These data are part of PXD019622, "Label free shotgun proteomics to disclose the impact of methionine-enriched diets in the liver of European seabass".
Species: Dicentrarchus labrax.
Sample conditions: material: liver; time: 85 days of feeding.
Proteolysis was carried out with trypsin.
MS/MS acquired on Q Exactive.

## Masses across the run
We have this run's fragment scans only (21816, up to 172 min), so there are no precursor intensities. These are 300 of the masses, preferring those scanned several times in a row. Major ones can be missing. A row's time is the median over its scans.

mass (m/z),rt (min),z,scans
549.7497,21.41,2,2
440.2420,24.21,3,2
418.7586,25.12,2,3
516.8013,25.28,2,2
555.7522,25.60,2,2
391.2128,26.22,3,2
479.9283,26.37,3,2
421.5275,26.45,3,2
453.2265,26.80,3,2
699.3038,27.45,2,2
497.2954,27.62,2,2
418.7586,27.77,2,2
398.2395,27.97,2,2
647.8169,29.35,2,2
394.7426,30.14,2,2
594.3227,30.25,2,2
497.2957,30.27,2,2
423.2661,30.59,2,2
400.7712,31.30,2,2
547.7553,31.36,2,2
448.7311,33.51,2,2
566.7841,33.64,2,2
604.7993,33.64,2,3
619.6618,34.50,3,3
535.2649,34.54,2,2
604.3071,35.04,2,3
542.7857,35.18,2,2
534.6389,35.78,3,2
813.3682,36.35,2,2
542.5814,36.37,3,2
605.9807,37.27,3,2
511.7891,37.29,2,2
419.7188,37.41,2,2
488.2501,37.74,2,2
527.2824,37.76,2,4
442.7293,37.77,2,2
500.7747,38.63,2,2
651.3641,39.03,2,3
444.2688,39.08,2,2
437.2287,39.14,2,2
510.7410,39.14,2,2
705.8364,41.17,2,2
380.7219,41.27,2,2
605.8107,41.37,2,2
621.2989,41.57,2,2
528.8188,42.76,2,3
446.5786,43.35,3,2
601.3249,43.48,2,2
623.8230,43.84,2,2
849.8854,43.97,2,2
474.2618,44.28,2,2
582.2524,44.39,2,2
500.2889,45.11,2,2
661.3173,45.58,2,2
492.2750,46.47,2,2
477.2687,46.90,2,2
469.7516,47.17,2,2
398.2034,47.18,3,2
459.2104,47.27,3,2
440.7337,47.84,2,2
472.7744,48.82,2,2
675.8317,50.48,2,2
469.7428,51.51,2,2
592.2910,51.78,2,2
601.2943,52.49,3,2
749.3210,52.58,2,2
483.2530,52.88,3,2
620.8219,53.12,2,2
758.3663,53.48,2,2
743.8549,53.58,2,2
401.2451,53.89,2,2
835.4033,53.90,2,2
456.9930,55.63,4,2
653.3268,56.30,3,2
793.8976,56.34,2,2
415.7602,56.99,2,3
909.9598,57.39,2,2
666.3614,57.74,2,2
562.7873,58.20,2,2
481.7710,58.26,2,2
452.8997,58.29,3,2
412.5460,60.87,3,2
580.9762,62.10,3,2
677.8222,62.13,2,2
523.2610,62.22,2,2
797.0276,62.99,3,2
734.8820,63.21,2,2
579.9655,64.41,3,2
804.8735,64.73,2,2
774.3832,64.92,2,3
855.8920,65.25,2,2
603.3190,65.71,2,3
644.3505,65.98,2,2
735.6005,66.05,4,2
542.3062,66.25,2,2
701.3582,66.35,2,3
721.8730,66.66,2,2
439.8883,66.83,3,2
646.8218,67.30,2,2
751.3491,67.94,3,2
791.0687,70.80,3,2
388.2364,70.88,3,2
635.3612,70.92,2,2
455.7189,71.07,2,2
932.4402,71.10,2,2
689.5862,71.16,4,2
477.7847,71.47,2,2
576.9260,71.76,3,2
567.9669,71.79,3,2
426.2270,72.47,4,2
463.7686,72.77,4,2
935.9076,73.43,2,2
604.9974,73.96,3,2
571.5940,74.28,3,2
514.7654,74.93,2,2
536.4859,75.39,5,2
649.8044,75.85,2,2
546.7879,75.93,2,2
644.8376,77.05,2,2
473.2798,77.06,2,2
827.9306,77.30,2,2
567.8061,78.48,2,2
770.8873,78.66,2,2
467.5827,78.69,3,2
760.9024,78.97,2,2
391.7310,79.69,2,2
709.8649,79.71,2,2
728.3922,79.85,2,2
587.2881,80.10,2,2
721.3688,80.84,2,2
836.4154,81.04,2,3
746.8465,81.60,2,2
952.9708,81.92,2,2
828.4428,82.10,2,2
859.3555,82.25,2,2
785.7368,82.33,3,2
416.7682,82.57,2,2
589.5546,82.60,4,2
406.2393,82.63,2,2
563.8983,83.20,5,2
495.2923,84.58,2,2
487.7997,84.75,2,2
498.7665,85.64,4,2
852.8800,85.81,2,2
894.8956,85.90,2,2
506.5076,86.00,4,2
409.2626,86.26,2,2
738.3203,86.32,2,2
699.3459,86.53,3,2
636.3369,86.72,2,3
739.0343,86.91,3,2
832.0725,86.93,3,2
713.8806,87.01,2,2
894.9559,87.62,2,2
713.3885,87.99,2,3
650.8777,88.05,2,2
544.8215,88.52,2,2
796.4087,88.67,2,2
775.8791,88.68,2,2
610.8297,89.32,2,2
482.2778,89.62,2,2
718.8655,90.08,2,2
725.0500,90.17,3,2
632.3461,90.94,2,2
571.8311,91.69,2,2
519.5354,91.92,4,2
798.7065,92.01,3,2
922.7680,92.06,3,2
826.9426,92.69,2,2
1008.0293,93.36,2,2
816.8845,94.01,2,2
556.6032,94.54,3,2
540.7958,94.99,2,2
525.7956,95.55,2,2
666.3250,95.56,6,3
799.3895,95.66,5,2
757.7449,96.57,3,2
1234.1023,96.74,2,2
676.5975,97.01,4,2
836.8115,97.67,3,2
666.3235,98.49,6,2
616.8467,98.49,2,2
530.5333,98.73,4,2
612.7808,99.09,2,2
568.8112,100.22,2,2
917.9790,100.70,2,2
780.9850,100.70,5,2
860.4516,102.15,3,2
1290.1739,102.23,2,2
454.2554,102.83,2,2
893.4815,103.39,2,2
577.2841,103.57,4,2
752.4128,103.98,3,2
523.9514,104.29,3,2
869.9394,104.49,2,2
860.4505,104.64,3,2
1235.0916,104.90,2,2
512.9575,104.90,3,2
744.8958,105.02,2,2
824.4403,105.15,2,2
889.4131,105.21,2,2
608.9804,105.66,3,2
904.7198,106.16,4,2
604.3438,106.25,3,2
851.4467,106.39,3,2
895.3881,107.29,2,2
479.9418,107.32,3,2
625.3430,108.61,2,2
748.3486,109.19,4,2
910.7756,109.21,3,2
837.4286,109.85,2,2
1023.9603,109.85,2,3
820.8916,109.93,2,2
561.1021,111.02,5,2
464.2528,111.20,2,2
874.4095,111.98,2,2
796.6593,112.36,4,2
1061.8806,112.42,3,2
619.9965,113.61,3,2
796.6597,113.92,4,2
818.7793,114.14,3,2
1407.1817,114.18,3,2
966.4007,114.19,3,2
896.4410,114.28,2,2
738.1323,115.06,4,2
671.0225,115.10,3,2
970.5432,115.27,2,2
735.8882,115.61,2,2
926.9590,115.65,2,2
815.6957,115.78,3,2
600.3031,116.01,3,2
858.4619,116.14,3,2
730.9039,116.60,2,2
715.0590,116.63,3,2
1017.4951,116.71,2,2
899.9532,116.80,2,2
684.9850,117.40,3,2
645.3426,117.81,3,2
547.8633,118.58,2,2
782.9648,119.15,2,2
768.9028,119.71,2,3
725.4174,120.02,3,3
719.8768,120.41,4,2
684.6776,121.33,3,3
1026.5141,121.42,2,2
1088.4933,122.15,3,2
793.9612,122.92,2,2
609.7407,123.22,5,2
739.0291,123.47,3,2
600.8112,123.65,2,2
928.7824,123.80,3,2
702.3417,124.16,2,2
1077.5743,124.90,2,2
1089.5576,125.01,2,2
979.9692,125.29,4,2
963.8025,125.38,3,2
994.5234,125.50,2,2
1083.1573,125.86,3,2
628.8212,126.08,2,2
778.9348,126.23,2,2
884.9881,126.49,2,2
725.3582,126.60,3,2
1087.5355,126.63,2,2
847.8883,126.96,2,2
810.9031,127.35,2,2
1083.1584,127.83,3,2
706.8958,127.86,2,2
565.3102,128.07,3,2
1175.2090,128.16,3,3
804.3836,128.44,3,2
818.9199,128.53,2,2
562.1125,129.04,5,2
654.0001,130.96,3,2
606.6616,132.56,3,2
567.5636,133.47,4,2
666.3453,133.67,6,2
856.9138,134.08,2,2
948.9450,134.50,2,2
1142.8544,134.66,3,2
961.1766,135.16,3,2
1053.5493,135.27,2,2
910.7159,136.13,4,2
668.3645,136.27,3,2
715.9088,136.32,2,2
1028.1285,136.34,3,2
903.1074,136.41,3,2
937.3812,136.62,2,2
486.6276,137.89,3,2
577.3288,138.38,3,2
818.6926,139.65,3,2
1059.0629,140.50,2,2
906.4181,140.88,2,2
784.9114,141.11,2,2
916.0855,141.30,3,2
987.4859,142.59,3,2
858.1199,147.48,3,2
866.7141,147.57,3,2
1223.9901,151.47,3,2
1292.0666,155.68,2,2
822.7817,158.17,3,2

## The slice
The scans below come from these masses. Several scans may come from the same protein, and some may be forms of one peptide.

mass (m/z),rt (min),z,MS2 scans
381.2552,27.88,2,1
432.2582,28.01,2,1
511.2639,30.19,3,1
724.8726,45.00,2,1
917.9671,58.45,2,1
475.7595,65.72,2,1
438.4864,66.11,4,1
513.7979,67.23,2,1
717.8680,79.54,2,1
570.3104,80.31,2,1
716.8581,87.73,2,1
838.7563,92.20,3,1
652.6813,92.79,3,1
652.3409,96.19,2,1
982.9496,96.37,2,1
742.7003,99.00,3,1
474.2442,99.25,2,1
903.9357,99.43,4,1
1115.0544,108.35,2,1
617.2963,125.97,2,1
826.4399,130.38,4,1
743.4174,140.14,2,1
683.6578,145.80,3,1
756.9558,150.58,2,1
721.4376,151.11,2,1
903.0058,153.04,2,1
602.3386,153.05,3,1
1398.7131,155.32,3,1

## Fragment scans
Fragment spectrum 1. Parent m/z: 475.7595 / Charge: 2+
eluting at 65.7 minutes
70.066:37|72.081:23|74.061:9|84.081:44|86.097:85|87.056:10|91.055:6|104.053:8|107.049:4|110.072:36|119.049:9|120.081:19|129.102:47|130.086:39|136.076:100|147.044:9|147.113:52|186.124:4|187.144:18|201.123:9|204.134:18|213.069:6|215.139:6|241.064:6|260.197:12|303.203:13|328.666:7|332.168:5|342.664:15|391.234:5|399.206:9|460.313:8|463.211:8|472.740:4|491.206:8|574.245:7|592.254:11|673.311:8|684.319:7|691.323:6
What each peak is: 147.113 -> y1; 260.197 -> y2; 460.313 -> y4; 241.064 -> b2; 491.206 -> b4; 592.254 -> b5; 691.323 -> b6; 129.102 -> y1-H2O; 130.086 -> y1-NH3; 574.245 -> b5-H2O; 673.311 -> b6-H2O; 213.069 -> a2; 463.211 -> a4; 201.123 -> TV internal; 70.066 -> immonium P; 72.081 -> immonium V; 74.061 -> immonium T; 84.081 -> immonium K-NH3; 86.097 -> immonium L/I; 110.072 -> immonium H
Sequences that fit:
1. C(+39.99)PLHTVLK - medium

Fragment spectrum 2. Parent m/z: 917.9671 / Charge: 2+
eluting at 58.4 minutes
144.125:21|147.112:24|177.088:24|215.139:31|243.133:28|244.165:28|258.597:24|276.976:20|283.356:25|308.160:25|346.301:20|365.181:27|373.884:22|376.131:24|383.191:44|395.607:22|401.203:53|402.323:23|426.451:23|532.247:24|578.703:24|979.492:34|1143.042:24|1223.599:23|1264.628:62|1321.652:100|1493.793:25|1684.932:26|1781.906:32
What each peak is: 147.112 -> y1; 979.492 -> y9; 1264.628 -> y12; 1321.652 -> y13; 243.133 -> b2; 401.203 -> b4; 383.191 -> b4-H2O; 215.139 -> a2
Sequences that fit:
1. EITGIGPSTTTETETVAK - fairly high

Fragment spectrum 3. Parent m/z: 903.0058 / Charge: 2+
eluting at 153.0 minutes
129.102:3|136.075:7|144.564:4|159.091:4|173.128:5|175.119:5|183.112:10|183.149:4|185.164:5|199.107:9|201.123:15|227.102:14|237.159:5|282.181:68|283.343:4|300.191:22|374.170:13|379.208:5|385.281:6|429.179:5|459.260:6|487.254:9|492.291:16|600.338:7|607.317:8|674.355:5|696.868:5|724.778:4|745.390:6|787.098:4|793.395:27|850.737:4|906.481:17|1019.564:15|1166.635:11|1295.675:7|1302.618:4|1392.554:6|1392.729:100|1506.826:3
What each peak is: 175.119 -> y1; 379.208 -> y3; 492.291 -> y4; 607.317 -> y5; 793.395 -> y6; 906.481 -> y7; 1019.564 -> y8; 1166.635 -> y9; 1295.675 -> y10; 1392.729 -> y11; 696.868 -> y11²⁺; 201.123 -> b2; 300.191 -> b3; 183.112 -> b2-H2O; 282.181 -> b3-H2O; 173.128 -> a2; 199.107 -> PE-CO internal; 227.102 -> PE internal; 374.170 -> PEF internal; 487.254 -> LPEF internal; 600.338 -> PEFLI internal; 159.091 -> immonium W
Sequences that fit:
1. LSVLPEFLIWDLFGR - high

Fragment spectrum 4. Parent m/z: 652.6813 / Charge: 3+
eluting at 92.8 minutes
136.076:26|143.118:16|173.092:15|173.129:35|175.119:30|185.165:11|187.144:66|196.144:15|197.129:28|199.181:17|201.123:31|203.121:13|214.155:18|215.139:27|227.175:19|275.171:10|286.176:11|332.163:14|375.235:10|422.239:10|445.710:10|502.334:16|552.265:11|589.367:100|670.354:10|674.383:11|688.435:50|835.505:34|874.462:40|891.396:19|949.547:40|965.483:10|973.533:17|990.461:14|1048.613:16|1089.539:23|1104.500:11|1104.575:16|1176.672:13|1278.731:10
What each peak is: 175.119 -> y1; 502.334 -> y4; 589.367 -> y5; 688.435 -> y6; 835.505 -> y7; 949.547 -> y8; 1048.613 -> y9; 1176.672 -> y10; 891.396 -> b8-NH3; 445.710 -> b8-H2O²⁺; 990.461 -> b9-NH3; 1104.500 -> b10-NH3; 552.265 -> b10-H2O²⁺; 214.155 -> a2; 187.144 -> TL-CO internal; 197.129 -> TL-H2O internal; 199.181 -> LL-CO internal; 215.139 -> TL internal; 227.175 -> LL internal
Sequences that fit:
1. QLNEGHTQVNFVSTLLR - high

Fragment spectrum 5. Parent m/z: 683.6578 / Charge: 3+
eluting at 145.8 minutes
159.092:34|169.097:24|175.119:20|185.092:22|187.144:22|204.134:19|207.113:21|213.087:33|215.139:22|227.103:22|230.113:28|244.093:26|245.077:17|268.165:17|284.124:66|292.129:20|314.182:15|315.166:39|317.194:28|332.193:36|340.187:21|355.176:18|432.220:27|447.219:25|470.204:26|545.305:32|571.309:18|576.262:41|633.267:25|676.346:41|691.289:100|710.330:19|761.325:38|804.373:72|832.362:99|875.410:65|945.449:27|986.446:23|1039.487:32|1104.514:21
What each peak is: 204.134 -> y2; 332.193 -> y3; 447.219 -> y4; 576.262 -> y5; 691.289 -> y6; 804.373 -> y7; 875.410 -> y8; 1104.514 -> y10; 213.087 -> b2; 284.124 -> b3; 470.204 -> b4; 633.267 -> b5; 761.325 -> b6; 832.362 -> b7; 945.449 -> b8; 314.182 -> y3-H2O; 315.166 -> y3-NH3; 986.446 -> y9-NH3; 185.092 -> a2; 169.097 -> PA internal; 187.144 -> LT-CO internal; 215.139 -> LT internal; 230.113 -> TQ internal; 244.093 -> DQ internal; 245.077 -> DE internal; 292.129 -> YQ internal; 355.176 -> PAW internal; 159.092 -> immonium W
Sequences that fit:
1. DPAWYQALTQALDEDQGK - high

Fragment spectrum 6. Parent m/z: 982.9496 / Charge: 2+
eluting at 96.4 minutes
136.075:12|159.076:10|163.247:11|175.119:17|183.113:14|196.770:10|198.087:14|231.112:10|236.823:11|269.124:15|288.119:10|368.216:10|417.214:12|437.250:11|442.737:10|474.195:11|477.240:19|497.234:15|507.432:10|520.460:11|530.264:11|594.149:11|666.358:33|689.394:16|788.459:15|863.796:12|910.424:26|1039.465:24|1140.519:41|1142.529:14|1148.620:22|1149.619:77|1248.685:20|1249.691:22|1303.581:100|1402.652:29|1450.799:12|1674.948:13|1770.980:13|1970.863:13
What each peak is: 175.119 -> y1; 437.250 -> y3; 666.358 -> y6; 910.424 -> y8; 1039.465 -> y9; 1140.519 -> y10; 1303.581 -> y11; 1402.652 -> y12; 288.119 -> SAE internal; 136.075 -> immonium Y
Sequences that fit:
1. GAFSAEVYTEEDAASYVR - fairly high

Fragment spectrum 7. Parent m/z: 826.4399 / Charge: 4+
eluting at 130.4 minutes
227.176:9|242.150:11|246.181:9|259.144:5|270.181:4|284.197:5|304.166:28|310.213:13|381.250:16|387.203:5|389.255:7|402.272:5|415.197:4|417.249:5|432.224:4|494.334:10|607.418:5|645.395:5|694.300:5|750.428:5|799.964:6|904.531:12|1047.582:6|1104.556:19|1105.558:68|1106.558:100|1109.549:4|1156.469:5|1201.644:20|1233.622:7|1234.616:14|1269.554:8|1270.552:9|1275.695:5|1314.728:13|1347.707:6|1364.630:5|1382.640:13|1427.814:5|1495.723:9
What each peak is: 246.181 -> y2; 402.272 -> y4; 645.395 -> y6; 1201.644 -> y11; 1314.728 -> y12; 1427.814 -> y13; 904.531 -> y17²⁺; 227.176 -> b2; 1109.549 -> b9; 1382.640 -> b12; 1495.723 -> b13; 1364.630 -> b12-H2O; 284.197 -> LVA internal; 310.213 -> PLV internal; 381.250 -> GIPL internal; 494.334 -> PLVAI internal; 607.418 -> PLVAIL internal
Sequences that fit:
1. LLSQLQHC(+57.02)EESGIPLVAILGEQELKDGVVK - fairly high

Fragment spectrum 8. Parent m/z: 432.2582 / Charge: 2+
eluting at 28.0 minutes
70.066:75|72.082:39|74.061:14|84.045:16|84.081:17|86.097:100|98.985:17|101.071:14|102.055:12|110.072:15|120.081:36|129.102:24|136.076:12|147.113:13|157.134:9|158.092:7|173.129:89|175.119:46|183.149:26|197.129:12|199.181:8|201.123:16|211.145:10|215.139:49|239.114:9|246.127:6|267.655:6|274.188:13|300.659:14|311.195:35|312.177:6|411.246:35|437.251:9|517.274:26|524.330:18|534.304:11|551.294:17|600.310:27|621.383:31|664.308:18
What each peak is: 175.119 -> y1; 312.177 -> y2; 411.246 -> y3; 524.330 -> y4; 621.383 -> y5; 311.195 -> y5²⁺; 158.092 -> y1-NH3; 102.055 -> a1; 215.139 -> a2; 183.149 -> IP-CO internal; 211.145 -> IP internal; 70.066 -> immonium P; 72.082 -> immonium V; 84.045 -> immonium E-H2O; 86.097 -> immonium L/I; 110.072 -> immonium H
Sequences that fit:
1. EIPIVHR - fairly high
2. ELPLVHR - very low
These differ only by I and L, which have the same mass.

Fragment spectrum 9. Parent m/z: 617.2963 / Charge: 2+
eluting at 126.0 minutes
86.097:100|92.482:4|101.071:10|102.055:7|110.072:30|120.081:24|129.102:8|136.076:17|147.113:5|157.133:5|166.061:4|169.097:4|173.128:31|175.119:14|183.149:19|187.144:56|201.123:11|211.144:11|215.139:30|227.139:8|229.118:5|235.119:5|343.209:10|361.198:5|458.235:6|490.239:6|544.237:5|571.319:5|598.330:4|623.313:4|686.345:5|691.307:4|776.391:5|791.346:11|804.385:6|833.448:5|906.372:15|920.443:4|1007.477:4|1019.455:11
What each peak is: 175.119 -> y1; 361.198 -> y2; 490.239 -> y3; 791.346 -> y5; 906.372 -> y6; 1019.455 -> y7; 215.139 -> b2; 187.144 -> a2; 201.123 -> LD-CO internal; 229.118 -> LD internal; 86.097 -> immonium L/I; 102.055 -> immonium E
Sequences that fit:
1. TLLDWDEWR - high

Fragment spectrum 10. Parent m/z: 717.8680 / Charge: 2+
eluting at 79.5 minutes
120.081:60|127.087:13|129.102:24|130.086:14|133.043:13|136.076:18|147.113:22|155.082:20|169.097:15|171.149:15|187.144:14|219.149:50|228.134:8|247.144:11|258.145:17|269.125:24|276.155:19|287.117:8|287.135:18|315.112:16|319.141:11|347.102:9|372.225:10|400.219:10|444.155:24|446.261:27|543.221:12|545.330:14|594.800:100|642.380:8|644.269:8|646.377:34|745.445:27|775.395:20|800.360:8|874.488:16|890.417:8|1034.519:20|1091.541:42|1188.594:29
What each peak is: 147.113 -> y1; 276.155 -> y2; 446.261 -> y4; 545.330 -> y5; 646.377 -> y6; 745.445 -> y7; 874.488 -> y8; 1034.519 -> y9; 1091.541 -> y10; 1188.594 -> y11; 594.800 -> y11²⁺; 247.144 -> b2; 129.102 -> y1-H2O; 130.086 -> y1-NH3; 258.145 -> y2-H2O; 219.149 -> a2; 127.087 -> PG-CO internal; 155.082 -> PG internal; 315.112 -> PGC(+57.02) internal; 347.102 -> GC(+57.02)E internal; 444.155 -> PGC(+57.02)E internal; 543.221 -> PGC(+57.02)EV internal; 644.269 -> PGC(+57.02)EVT internal; 120.081 -> immonium F; 133.043 -> immonium C(cam)
Sequences that fit:
1. VFPGC(+57.02)EVTVGIEK - high

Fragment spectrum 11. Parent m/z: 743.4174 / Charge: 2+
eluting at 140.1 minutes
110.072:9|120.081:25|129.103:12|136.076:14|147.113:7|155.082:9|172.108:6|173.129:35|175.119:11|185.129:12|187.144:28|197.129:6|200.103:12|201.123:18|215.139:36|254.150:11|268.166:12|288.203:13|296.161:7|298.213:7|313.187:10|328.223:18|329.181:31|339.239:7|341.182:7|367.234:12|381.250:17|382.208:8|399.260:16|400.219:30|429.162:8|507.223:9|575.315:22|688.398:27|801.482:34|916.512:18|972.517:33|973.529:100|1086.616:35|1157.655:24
What each peak is: 175.119 -> y1; 288.203 -> y2; 575.315 -> y5; 688.398 -> y6; 801.482 -> y7; 916.512 -> y8; 973.529 -> y9; 1086.616 -> y10; 1157.655 -> y11; 201.123 -> b2; 329.181 -> b3; 400.219 -> b4; 382.208 -> b4-H2O; 173.129 -> a2; 172.108 -> QA-CO internal; 185.129 -> AL internal; 200.103 -> QA internal; 313.187 -> LQA internal
Sequences that fit:
1. SLQALGDIISAELR - high

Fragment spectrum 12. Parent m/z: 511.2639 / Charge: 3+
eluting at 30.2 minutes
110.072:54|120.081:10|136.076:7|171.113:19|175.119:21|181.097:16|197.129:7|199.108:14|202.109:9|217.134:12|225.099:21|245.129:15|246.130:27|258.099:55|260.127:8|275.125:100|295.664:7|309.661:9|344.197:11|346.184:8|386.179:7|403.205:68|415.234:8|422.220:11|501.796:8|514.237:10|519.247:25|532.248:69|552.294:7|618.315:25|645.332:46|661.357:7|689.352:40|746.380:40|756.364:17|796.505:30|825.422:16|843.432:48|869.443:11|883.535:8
What each peak is: 175.119 -> y1; 346.184 -> y3; 403.205 -> y4; 202.109 -> y4²⁺; 532.248 -> y5; 645.332 -> y6; 746.380 -> y7; 843.432 -> y8; 422.220 -> y8²⁺; 275.125 -> b2; 519.247 -> b4; 260.127 -> b4²⁺; 618.315 -> b5; 309.661 -> b5²⁺; 689.352 -> b6; 386.179 -> y4-NH3; 514.237 -> y5-H2O; 825.422 -> y8-H2O; 869.443 -> b8-H2O; 661.357 -> a6; 171.113 -> VA internal; 181.097 -> PT-H2O internal; 199.108 -> PT internal; 217.134 -> PF-CO internal; 245.129 -> PF internal; 344.197 -> PFV internal; 415.234 -> PFVA internal; 110.072 -> immonium H; 120.081 -> immonium F
Sequences that fit:
1. HHPFVAPTLEGGNR - high

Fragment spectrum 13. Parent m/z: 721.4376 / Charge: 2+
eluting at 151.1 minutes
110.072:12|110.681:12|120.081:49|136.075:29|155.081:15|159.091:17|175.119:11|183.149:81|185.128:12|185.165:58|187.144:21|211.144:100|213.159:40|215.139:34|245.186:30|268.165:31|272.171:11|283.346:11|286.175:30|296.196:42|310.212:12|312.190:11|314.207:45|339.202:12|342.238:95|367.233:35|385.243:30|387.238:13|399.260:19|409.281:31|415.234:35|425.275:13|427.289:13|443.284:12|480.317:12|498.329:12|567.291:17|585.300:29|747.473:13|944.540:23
What each peak is: 245.186 -> y2; 342.238 -> y3; 443.284 -> y4; 944.540 -> y9; 213.159 -> b2; 314.207 -> b3; 427.289 -> b4; 498.329 -> b5; 425.275 -> y4-H2O; 296.196 -> b3-H2O; 409.281 -> b4-H2O; 480.317 -> b5-H2O; 747.473 -> b8-H2O; 185.165 -> a2; 155.081 -> PG internal; 183.149 -> PL-CO internal; 185.128 -> IA internal; 187.144 -> IT-CO internal; 211.144 -> PL internal; 215.139 -> IT internal; 268.165 -> PGL internal; 286.175 -> TIA internal; 312.190 -> TPL internal; 339.202 -> IAPG internal; 399.260 -> ITIA internal; 415.234 -> PGLF internal; 120.081 -> immonium F
Sequences that fit:
1. VITIAPGLFSTPLL - high

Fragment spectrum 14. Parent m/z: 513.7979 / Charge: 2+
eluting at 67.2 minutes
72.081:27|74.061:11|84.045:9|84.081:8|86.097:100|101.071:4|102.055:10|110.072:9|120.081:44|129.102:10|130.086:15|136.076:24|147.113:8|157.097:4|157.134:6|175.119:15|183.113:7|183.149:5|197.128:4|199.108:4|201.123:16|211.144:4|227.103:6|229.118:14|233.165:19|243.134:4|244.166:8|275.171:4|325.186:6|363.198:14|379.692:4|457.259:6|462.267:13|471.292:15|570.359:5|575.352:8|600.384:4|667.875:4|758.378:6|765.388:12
What each peak is: 147.113 -> y1; 275.171 -> y2; 471.292 -> y4; 570.359 -> y5; 229.118 -> b2; 129.102 -> y1-H2O; 130.086 -> y1-NH3; 201.123 -> a2; 197.128 -> VP internal; 325.186 -> PVQ internal; 72.081 -> immonium V; 84.045 -> immonium Q-NH3; 84.081 -> immonium K-NH3; 86.097 -> immonium L/I; 101.071 -> immonium Q
Sequences that fit:
1. LDLDVPVQK - fairly high

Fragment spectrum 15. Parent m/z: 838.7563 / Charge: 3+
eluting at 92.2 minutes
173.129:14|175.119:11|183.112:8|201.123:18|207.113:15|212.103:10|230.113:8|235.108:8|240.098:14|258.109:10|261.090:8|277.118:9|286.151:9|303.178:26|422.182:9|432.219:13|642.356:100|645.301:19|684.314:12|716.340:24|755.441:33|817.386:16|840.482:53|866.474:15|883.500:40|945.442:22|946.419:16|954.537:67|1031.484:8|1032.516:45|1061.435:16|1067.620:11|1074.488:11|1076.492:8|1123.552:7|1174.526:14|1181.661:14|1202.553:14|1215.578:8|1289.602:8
What each peak is: 175.119 -> y1; 303.178 -> y2; 432.219 -> y3; 642.356 -> y5; 755.441 -> y6; 883.500 -> y7; 954.537 -> y8; 1067.620 -> y9; 1181.661 -> y10; 286.151 -> b2; 645.301 -> b5; 716.340 -> b6; 817.386 -> b7; 945.442 -> b8; 1074.488 -> b9; 1202.553 -> b10; 866.474 -> y7-NH3; 212.103 -> TQ-H2O internal; 230.113 -> TQ internal; 240.098 -> QE-H2O internal; 258.109 -> QE internal; 261.090 -> EM internal
Sequences that fit:
1. EREMVATQEQMNLAQLPLEQR - high

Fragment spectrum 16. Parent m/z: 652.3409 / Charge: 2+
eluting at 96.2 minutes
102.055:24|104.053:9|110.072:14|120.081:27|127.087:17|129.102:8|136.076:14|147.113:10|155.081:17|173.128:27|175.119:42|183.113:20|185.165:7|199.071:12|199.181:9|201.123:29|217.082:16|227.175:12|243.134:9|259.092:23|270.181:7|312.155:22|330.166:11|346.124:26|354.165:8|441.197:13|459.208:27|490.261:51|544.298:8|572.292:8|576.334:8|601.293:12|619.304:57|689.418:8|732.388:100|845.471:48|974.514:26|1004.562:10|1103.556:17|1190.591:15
What each peak is: 175.119 -> y1; 490.261 -> y4; 619.304 -> y5; 732.388 -> y6; 845.471 -> y7; 974.514 -> y8; 1103.556 -> y9; 1190.591 -> y10; 201.123 -> b2; 330.166 -> b3; 459.208 -> b4; 572.292 -> b5; 601.293 -> y5-H2O; 183.113 -> b2-H2O; 312.155 -> b3-H2O; 441.197 -> b4-H2O; 173.128 -> a2; 544.298 -> a5; 199.071 -> SE-H2O internal; 199.181 -> IL-CO internal; 217.082 -> SE internal; 227.175 -> IL internal; 243.134 -> EI internal; 259.092 -> EE internal; 346.124 -> SEE internal; 102.055 -> immonium E
Sequences that fit:
1. LSEEILESLDR - high

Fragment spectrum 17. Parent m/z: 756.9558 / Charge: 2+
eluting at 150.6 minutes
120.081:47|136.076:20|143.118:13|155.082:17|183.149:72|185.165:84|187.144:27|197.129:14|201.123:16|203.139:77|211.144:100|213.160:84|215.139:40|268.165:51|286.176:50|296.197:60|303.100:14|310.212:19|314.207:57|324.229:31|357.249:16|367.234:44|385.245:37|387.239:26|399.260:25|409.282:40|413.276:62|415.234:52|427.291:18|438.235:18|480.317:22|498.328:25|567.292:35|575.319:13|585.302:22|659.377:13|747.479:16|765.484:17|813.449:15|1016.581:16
Compared with scan 13, the neutral mass is about 71.04 Da heavier. Shared peaks include that scan's b2, b3, b4 and b5. Shifted by that mass: that scan's y3 to 413.276 (y4 here).
What each peak is: 203.139 -> y2; 413.276 -> y4; 213.160 -> b2; 314.207 -> b3; 427.291 -> b4; 498.328 -> b5; 765.484 -> b8; 296.197 -> b3-H2O; 409.282 -> b4-H2O; 480.317 -> b5-H2O; 747.479 -> b8-H2O; 185.165 -> a2; 155.082 -> PG internal; 183.149 -> PL-CO internal; 187.144 -> IT-CO internal; 197.129 -> IT-H2O internal; 211.144 -> PL internal; 215.139 -> IT internal; 268.165 -> PGL internal; 286.176 -> TIA internal; 324.229 -> PLL internal; 399.260 -> ITIA internal; 415.234 -> PGLF internal; 120.081 -> immonium F
Sequences that fit:
1. VITIAPGLFSTPLLA - high

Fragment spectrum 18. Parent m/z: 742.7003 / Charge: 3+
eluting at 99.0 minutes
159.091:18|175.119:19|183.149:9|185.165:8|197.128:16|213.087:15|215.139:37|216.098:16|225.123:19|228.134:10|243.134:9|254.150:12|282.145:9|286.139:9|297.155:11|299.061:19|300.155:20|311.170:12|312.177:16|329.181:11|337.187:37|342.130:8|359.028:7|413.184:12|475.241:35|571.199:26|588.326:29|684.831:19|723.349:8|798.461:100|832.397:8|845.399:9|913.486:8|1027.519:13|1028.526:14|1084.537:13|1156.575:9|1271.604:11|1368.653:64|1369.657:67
What each peak is: 175.119 -> y1; 312.177 -> y2; 475.241 -> y3; 588.326 -> y4; 798.461 -> y6; 913.486 -> y7; 1156.575 -> y9; 1271.604 -> y10; 1368.653 -> y11; 684.831 -> y11²⁺; 243.134 -> b2; 300.155 -> b3; 225.123 -> b2-H2O; 282.145 -> b3-H2O; 413.184 -> b4-H2O; 215.139 -> a2; 197.128 -> VP internal; 213.087 -> PD internal; 216.098 -> NT internal; 228.134 -> LN internal; 311.170 -> LNT-H2O internal; 329.181 -> LNT internal; 342.130 -> PDE internal; 571.199 -> PDEND internal; 1369.657 -> y11 isotope
Sequences that fit:
1. ELGMLNTVPDENDPIIYHR - high

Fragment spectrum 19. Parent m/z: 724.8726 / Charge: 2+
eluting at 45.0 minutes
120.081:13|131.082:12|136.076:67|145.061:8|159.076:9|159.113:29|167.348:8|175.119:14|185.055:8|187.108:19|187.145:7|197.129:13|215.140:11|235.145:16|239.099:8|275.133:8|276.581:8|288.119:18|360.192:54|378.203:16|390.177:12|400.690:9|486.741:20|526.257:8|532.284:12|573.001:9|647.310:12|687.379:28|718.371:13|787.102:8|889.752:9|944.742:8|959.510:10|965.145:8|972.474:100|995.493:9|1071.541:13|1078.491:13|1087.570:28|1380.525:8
What each peak is: 175.119 -> y1; 532.284 -> y4; 647.310 -> y5; 972.474 -> y8; 486.741 -> y8²⁺; 1071.541 -> y9; 215.140 -> b2; 378.203 -> b3; 197.129 -> b2-H2O; 360.192 -> b3-H2O; 187.145 -> a2; 136.076 -> immonium Y
Sequences that fit:
1. LTYVPLDDNKDR - high

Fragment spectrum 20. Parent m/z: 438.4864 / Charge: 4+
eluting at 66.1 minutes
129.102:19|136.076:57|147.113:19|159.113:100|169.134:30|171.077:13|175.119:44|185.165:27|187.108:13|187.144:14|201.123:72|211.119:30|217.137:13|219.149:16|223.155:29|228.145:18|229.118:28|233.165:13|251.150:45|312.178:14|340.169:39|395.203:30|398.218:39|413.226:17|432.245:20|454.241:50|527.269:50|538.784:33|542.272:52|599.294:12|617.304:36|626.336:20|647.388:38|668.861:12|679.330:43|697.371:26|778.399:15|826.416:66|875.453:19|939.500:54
What each peak is: 175.119 -> y1; 312.178 -> y2; 413.226 -> y3; 527.269 -> y4; 626.336 -> y5; 697.371 -> y6; 826.416 -> y7; 939.500 -> y8; 538.784 -> y9²⁺; 668.861 -> y11²⁺; 229.118 -> b2; 201.123 -> a2; 398.218 -> FLH internal
Sequences that fit:
1. VESVFLHIEAVNTHR - high

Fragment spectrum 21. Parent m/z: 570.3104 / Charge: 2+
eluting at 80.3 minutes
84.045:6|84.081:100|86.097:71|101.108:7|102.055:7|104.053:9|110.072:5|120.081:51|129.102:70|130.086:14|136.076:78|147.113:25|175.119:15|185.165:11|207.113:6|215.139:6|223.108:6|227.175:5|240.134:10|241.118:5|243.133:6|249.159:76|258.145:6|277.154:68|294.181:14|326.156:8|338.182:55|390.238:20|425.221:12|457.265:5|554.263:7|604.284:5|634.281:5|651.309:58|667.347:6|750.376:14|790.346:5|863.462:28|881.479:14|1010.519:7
What each peak is: 175.119 -> y1; 338.182 -> y2; 651.309 -> y5; 326.156 -> y5²⁺; 750.376 -> y6; 863.462 -> y7; 277.154 -> b2; 390.238 -> b3; 634.281 -> y5-NH3; 249.159 -> a2; 227.175 -> IL internal; 86.097 -> immonium L/I; 136.076 -> immonium Y
Sequences that fit:
1. YILVPTDYR - high

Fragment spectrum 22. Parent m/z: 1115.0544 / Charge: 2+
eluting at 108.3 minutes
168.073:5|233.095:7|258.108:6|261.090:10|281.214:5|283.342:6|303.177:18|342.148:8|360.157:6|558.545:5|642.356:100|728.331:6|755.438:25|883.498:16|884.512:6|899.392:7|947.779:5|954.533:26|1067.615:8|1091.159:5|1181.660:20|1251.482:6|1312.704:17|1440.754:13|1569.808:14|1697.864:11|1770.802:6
Against scan 15, this peptide measures about 285.15 Da lighter. The peaks in common include scan 15's y2, y5, y6, y7, y8, y9 and y10. Shifted by that mass: scan 15's b5 to 360.157 (b3 here).
What each peak is: 303.177 -> y2; 642.356 -> y5; 755.438 -> y6; 883.498 -> y7; 954.533 -> y8; 1067.615 -> y9; 1181.660 -> y10; 1312.704 -> y11; 1440.754 -> y12; 1569.808 -> y13; 1697.864 -> y14; 261.090 -> b2; 360.157 -> b3; 342.148 -> b3-H2O; 899.392 -> b8-H2O; 233.095 -> a2; 258.108 -> QE internal
Sequences that fit:
1. EMVATQEQMNLAQLPLEQR - high

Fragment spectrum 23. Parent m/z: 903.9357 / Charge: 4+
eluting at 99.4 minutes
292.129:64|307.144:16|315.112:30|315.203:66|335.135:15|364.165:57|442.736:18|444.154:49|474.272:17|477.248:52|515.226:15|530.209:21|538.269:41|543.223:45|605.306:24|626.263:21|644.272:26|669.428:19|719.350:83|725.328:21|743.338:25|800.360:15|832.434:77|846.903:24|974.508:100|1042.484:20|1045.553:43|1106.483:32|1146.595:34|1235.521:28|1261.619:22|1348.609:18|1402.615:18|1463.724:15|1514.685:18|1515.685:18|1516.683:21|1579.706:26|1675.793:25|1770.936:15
What each peak is: 307.144 -> y2; 364.165 -> y3; 477.248 -> y4; 605.306 -> y5; 719.350 -> y6; 832.434 -> y7; 974.508 -> y9; 1045.553 -> y10; 1146.595 -> y11; 1261.619 -> y12; 1463.724 -> y14; 1675.793 -> y16; 315.112 -> PGC(+57.02) internal; 444.154 -> PGC(+57.02)E internal; 530.209 -> PDTTD internal; 543.223 -> PGC(+57.02)EV internal; 644.272 -> PGC(+57.02)EVT internal
Sequences that fit:
1. VFPGC(+57.02)EVTVGIEKDDKYPDTTDTAAAINQLGC(+57.02)K - fairly high

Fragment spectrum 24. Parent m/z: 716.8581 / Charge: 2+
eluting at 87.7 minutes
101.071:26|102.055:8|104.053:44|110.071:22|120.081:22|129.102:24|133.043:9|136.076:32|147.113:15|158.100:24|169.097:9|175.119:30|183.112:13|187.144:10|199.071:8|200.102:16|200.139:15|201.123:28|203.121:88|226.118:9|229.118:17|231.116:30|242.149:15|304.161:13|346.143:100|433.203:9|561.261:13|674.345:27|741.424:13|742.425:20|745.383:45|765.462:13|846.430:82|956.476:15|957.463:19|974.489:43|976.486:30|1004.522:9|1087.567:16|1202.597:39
What each peak is: 175.119 -> y1; 304.161 -> y2; 433.203 -> y3; 561.261 -> y4; 674.345 -> y5; 745.383 -> y6; 846.430 -> y7; 974.489 -> y8; 1087.567 -> y9; 1202.597 -> y10; 231.116 -> b2; 346.143 -> b3; 956.476 -> y8-H2O; 957.463 -> y8-NH3; 203.121 -> a2; 201.123 -> DL-CO internal; 229.118 -> DL internal; 242.149 -> LQ internal; 101.071 -> immonium Q; 102.055 -> immonium E; 104.053 -> immonium M
Sequences that fit:
1. MVDLQTALQEER - high

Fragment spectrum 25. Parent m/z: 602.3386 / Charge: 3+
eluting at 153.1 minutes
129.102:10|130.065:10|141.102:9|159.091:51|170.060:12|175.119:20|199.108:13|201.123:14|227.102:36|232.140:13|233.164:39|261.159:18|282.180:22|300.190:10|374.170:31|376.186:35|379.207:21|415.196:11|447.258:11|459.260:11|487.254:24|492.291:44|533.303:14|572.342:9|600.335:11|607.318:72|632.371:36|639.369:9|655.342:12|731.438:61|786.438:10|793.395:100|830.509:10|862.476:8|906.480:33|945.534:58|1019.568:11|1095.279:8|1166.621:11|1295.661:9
The same neutral mass as scan 3, in a different charge state and at about the same time. Shared peaks include scan 3's y1, y3, y4, y5, y6, y7, y8 and y9.
What each peak is: 175.119 -> y1; 232.140 -> y2; 379.207 -> y3; 492.291 -> y4; 607.318 -> y5; 793.395 -> y6; 906.480 -> y7; 1019.568 -> y8; 1166.621 -> y9; 201.123 -> b2; 300.190 -> b3; 639.369 -> b6; 786.438 -> b7; 282.180 -> b3-H2O; 199.108 -> PE-CO internal; 227.102 -> PE internal; 233.164 -> FL-CO internal; 261.159 -> FL internal; 374.170 -> PEF internal; 376.186 -> DLF internal; 415.196 -> IWD internal; 487.254 -> LPEF internal; 600.335 -> PEFLI internal; 159.091 -> immonium W
Sequences that fit:
1. LSVLPEFLIWDLFGR - high

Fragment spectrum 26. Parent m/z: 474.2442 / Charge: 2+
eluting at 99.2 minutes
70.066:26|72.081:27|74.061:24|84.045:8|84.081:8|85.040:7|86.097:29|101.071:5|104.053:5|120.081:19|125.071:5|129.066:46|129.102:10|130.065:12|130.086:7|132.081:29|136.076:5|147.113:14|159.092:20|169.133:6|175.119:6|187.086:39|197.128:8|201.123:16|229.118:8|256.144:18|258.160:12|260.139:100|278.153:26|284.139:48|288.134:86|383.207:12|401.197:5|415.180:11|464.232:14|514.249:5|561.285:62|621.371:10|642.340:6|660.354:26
What each peak is: 147.113 -> y1; 278.153 -> y2; 464.232 -> y3; 561.285 -> y4; 660.354 -> y5; 288.134 -> b2; 129.102 -> y1-H2O; 130.086 -> y1-NH3; 74.061 -> a1; 260.139 -> a2; 169.133 -> VP-CO internal; 197.128 -> VP internal; 256.144 -> PW-CO internal; 284.139 -> PW internal; 383.207 -> WVP internal; 415.180 -> PWM internal; 514.249 -> VPWM internal; 70.066 -> immonium P; 72.081 -> immonium V; 84.081 -> immonium K-NH3; 104.053 -> immonium M; 159.092 -> immonium W
Sequences that fit:
1. TWVPWMK - high

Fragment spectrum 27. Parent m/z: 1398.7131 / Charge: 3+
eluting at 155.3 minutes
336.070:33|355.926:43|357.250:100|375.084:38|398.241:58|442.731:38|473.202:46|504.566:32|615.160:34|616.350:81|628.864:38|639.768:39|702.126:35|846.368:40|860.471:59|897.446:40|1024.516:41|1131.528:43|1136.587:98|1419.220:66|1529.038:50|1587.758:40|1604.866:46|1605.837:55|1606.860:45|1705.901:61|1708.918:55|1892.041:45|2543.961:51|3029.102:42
What each peak is: -
Sequences that fit: no confident match

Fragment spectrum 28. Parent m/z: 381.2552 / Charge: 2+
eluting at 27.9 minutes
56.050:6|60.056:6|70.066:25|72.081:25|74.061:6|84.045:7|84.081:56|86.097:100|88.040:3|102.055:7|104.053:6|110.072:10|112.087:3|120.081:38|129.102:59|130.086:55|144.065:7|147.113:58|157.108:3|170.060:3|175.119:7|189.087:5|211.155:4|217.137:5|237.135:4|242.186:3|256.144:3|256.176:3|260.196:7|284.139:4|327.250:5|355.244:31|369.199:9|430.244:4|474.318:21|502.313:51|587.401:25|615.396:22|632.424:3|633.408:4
What each peak is: -
Sequences that fit: no peptide assigned

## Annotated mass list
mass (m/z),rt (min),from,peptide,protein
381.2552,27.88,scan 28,unknown,-
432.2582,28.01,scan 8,EIPIVHR,sec11a
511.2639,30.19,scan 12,HHPFVAPTLEGGNR,etfdh
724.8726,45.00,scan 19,LTYVPLDDNKDR,6-phosphofructo-2-kinase domain-containing protein (A0A8P4FVF3)
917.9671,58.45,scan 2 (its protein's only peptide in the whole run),EITGIGPSTTTETETVAK,vps26a (rests on one peptide)
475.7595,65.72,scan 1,C(+39.99)PLHTVLK (uncertain),"6-phosphofructo-2-kinase domain-containing protein (A0A8P4FVF3), if the peptide is right"
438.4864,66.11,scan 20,VESVFLHIEAVNTHR,6-phosphofructo-2-kinase domain-containing protein (A0A8P4FVF3)
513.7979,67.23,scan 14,LDLDVPVQK,tmem266
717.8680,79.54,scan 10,VFPGC(+57.02)EVTVGIEK,Zgc:162944 (A0A8P4FWI3)
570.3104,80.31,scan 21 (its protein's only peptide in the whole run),YILVPTDYR,mul3 (rests on one peptide)
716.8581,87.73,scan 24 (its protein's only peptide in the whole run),MVDLQTALQEER,Cingulin (A0A8C4F1Y5) (rests on one peptide)
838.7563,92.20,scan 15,EREMVATQEQMNLAQLPLEQR,ndufb7
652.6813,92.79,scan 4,QLNEGHTQVNFVSTLLR,ipo7
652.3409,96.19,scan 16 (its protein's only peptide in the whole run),LSEEILESLDR,Phospholipase A-2-activating protein (A0A8C4I0E7) (rests on one peptide)
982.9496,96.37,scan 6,GAFSAEVYTEEDAASYVR,cAMP-dependent protein kinase type I-alpha regulatory subunit (A0A8C4NPW5)
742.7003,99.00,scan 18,ELGMLNTVPDENDPIIYHR,tmem266
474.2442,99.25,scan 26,TWVPWMK,6-phosphofructo-2-kinase domain-containing protein (A0A8P4FVF3)
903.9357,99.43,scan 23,VFPGC(+57.02)EVTVGIEKDDKYPDTTDTAAAINQLGC(+57.02)K,Zgc:162944 (A0A8P4FWI3)
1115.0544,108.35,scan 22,EMVATQEQMNLAQLPLEQR,ndufb7
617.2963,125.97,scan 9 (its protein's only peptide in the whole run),TLLDWDEWR,rusf1 (rests on one peptide)
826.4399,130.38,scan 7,LLSQLQHC(+57.02)EESGIPLVAILGEQELKDGVVK,hars
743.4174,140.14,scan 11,SLQALGDIISAELR,farsa
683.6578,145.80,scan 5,DPAWYQALTQALDEDQGK,ipo7
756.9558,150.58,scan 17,VITIAPGLFSTPLLA,3-hydroxyacyl-CoA dehydrogenase type-2 (A0A8P4GI44)
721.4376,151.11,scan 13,VITIAPGLFSTPLL,3-hydroxyacyl-CoA dehydrogenase type-2 (A0A8P4GI44)
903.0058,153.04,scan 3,LSVLPEFLIWDLFGR,lipf
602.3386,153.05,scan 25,LSVLPEFLIWDLFGR,lipf
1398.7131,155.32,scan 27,unknown,-

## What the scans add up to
- Scans 4 and 5: 2 peptides of Importin 7 (ipo7, A0A8C4EP22). These scans cover residues 25-41 and 974-991 of its 1051 residues.
- Scans 10 and 23: 2 peptides of Zgc:162944 (zgc:162944, A0A8P4FWI3). These scans cover residues 174-206 of its 253 residues.
- Scans 13 and 17: 2 peptides of 3-hydroxyacyl-CoA dehydrogenase type-2 (A0A8P4GI44). These scans cover residues 211-225 of its 279 residues.
- Scans 14 and 18: 2 peptides of Transmembrane protein 266 (tmem266, A0A8C4GTI0). These scans cover residues 183-191 and 346-364 of its 1077 residues.
- Scans 15 and 22: 2 peptides of NADH dehydrogenase [ubiquinone] 1 beta subcomplex subunit 7 (ndufb7, A0A8C4HX41). These scans cover residues 36-56 of its 122 residues.
- Scans 19, 20 and 26: 3 peptides of 6-phosphofructo-2-kinase domain-containing protein (LOC127377953, A0A8P4FVF3). These scans cover residues 16-22, 201-212 and 433-447 of its 470 residues. Scan 1 may belong here too.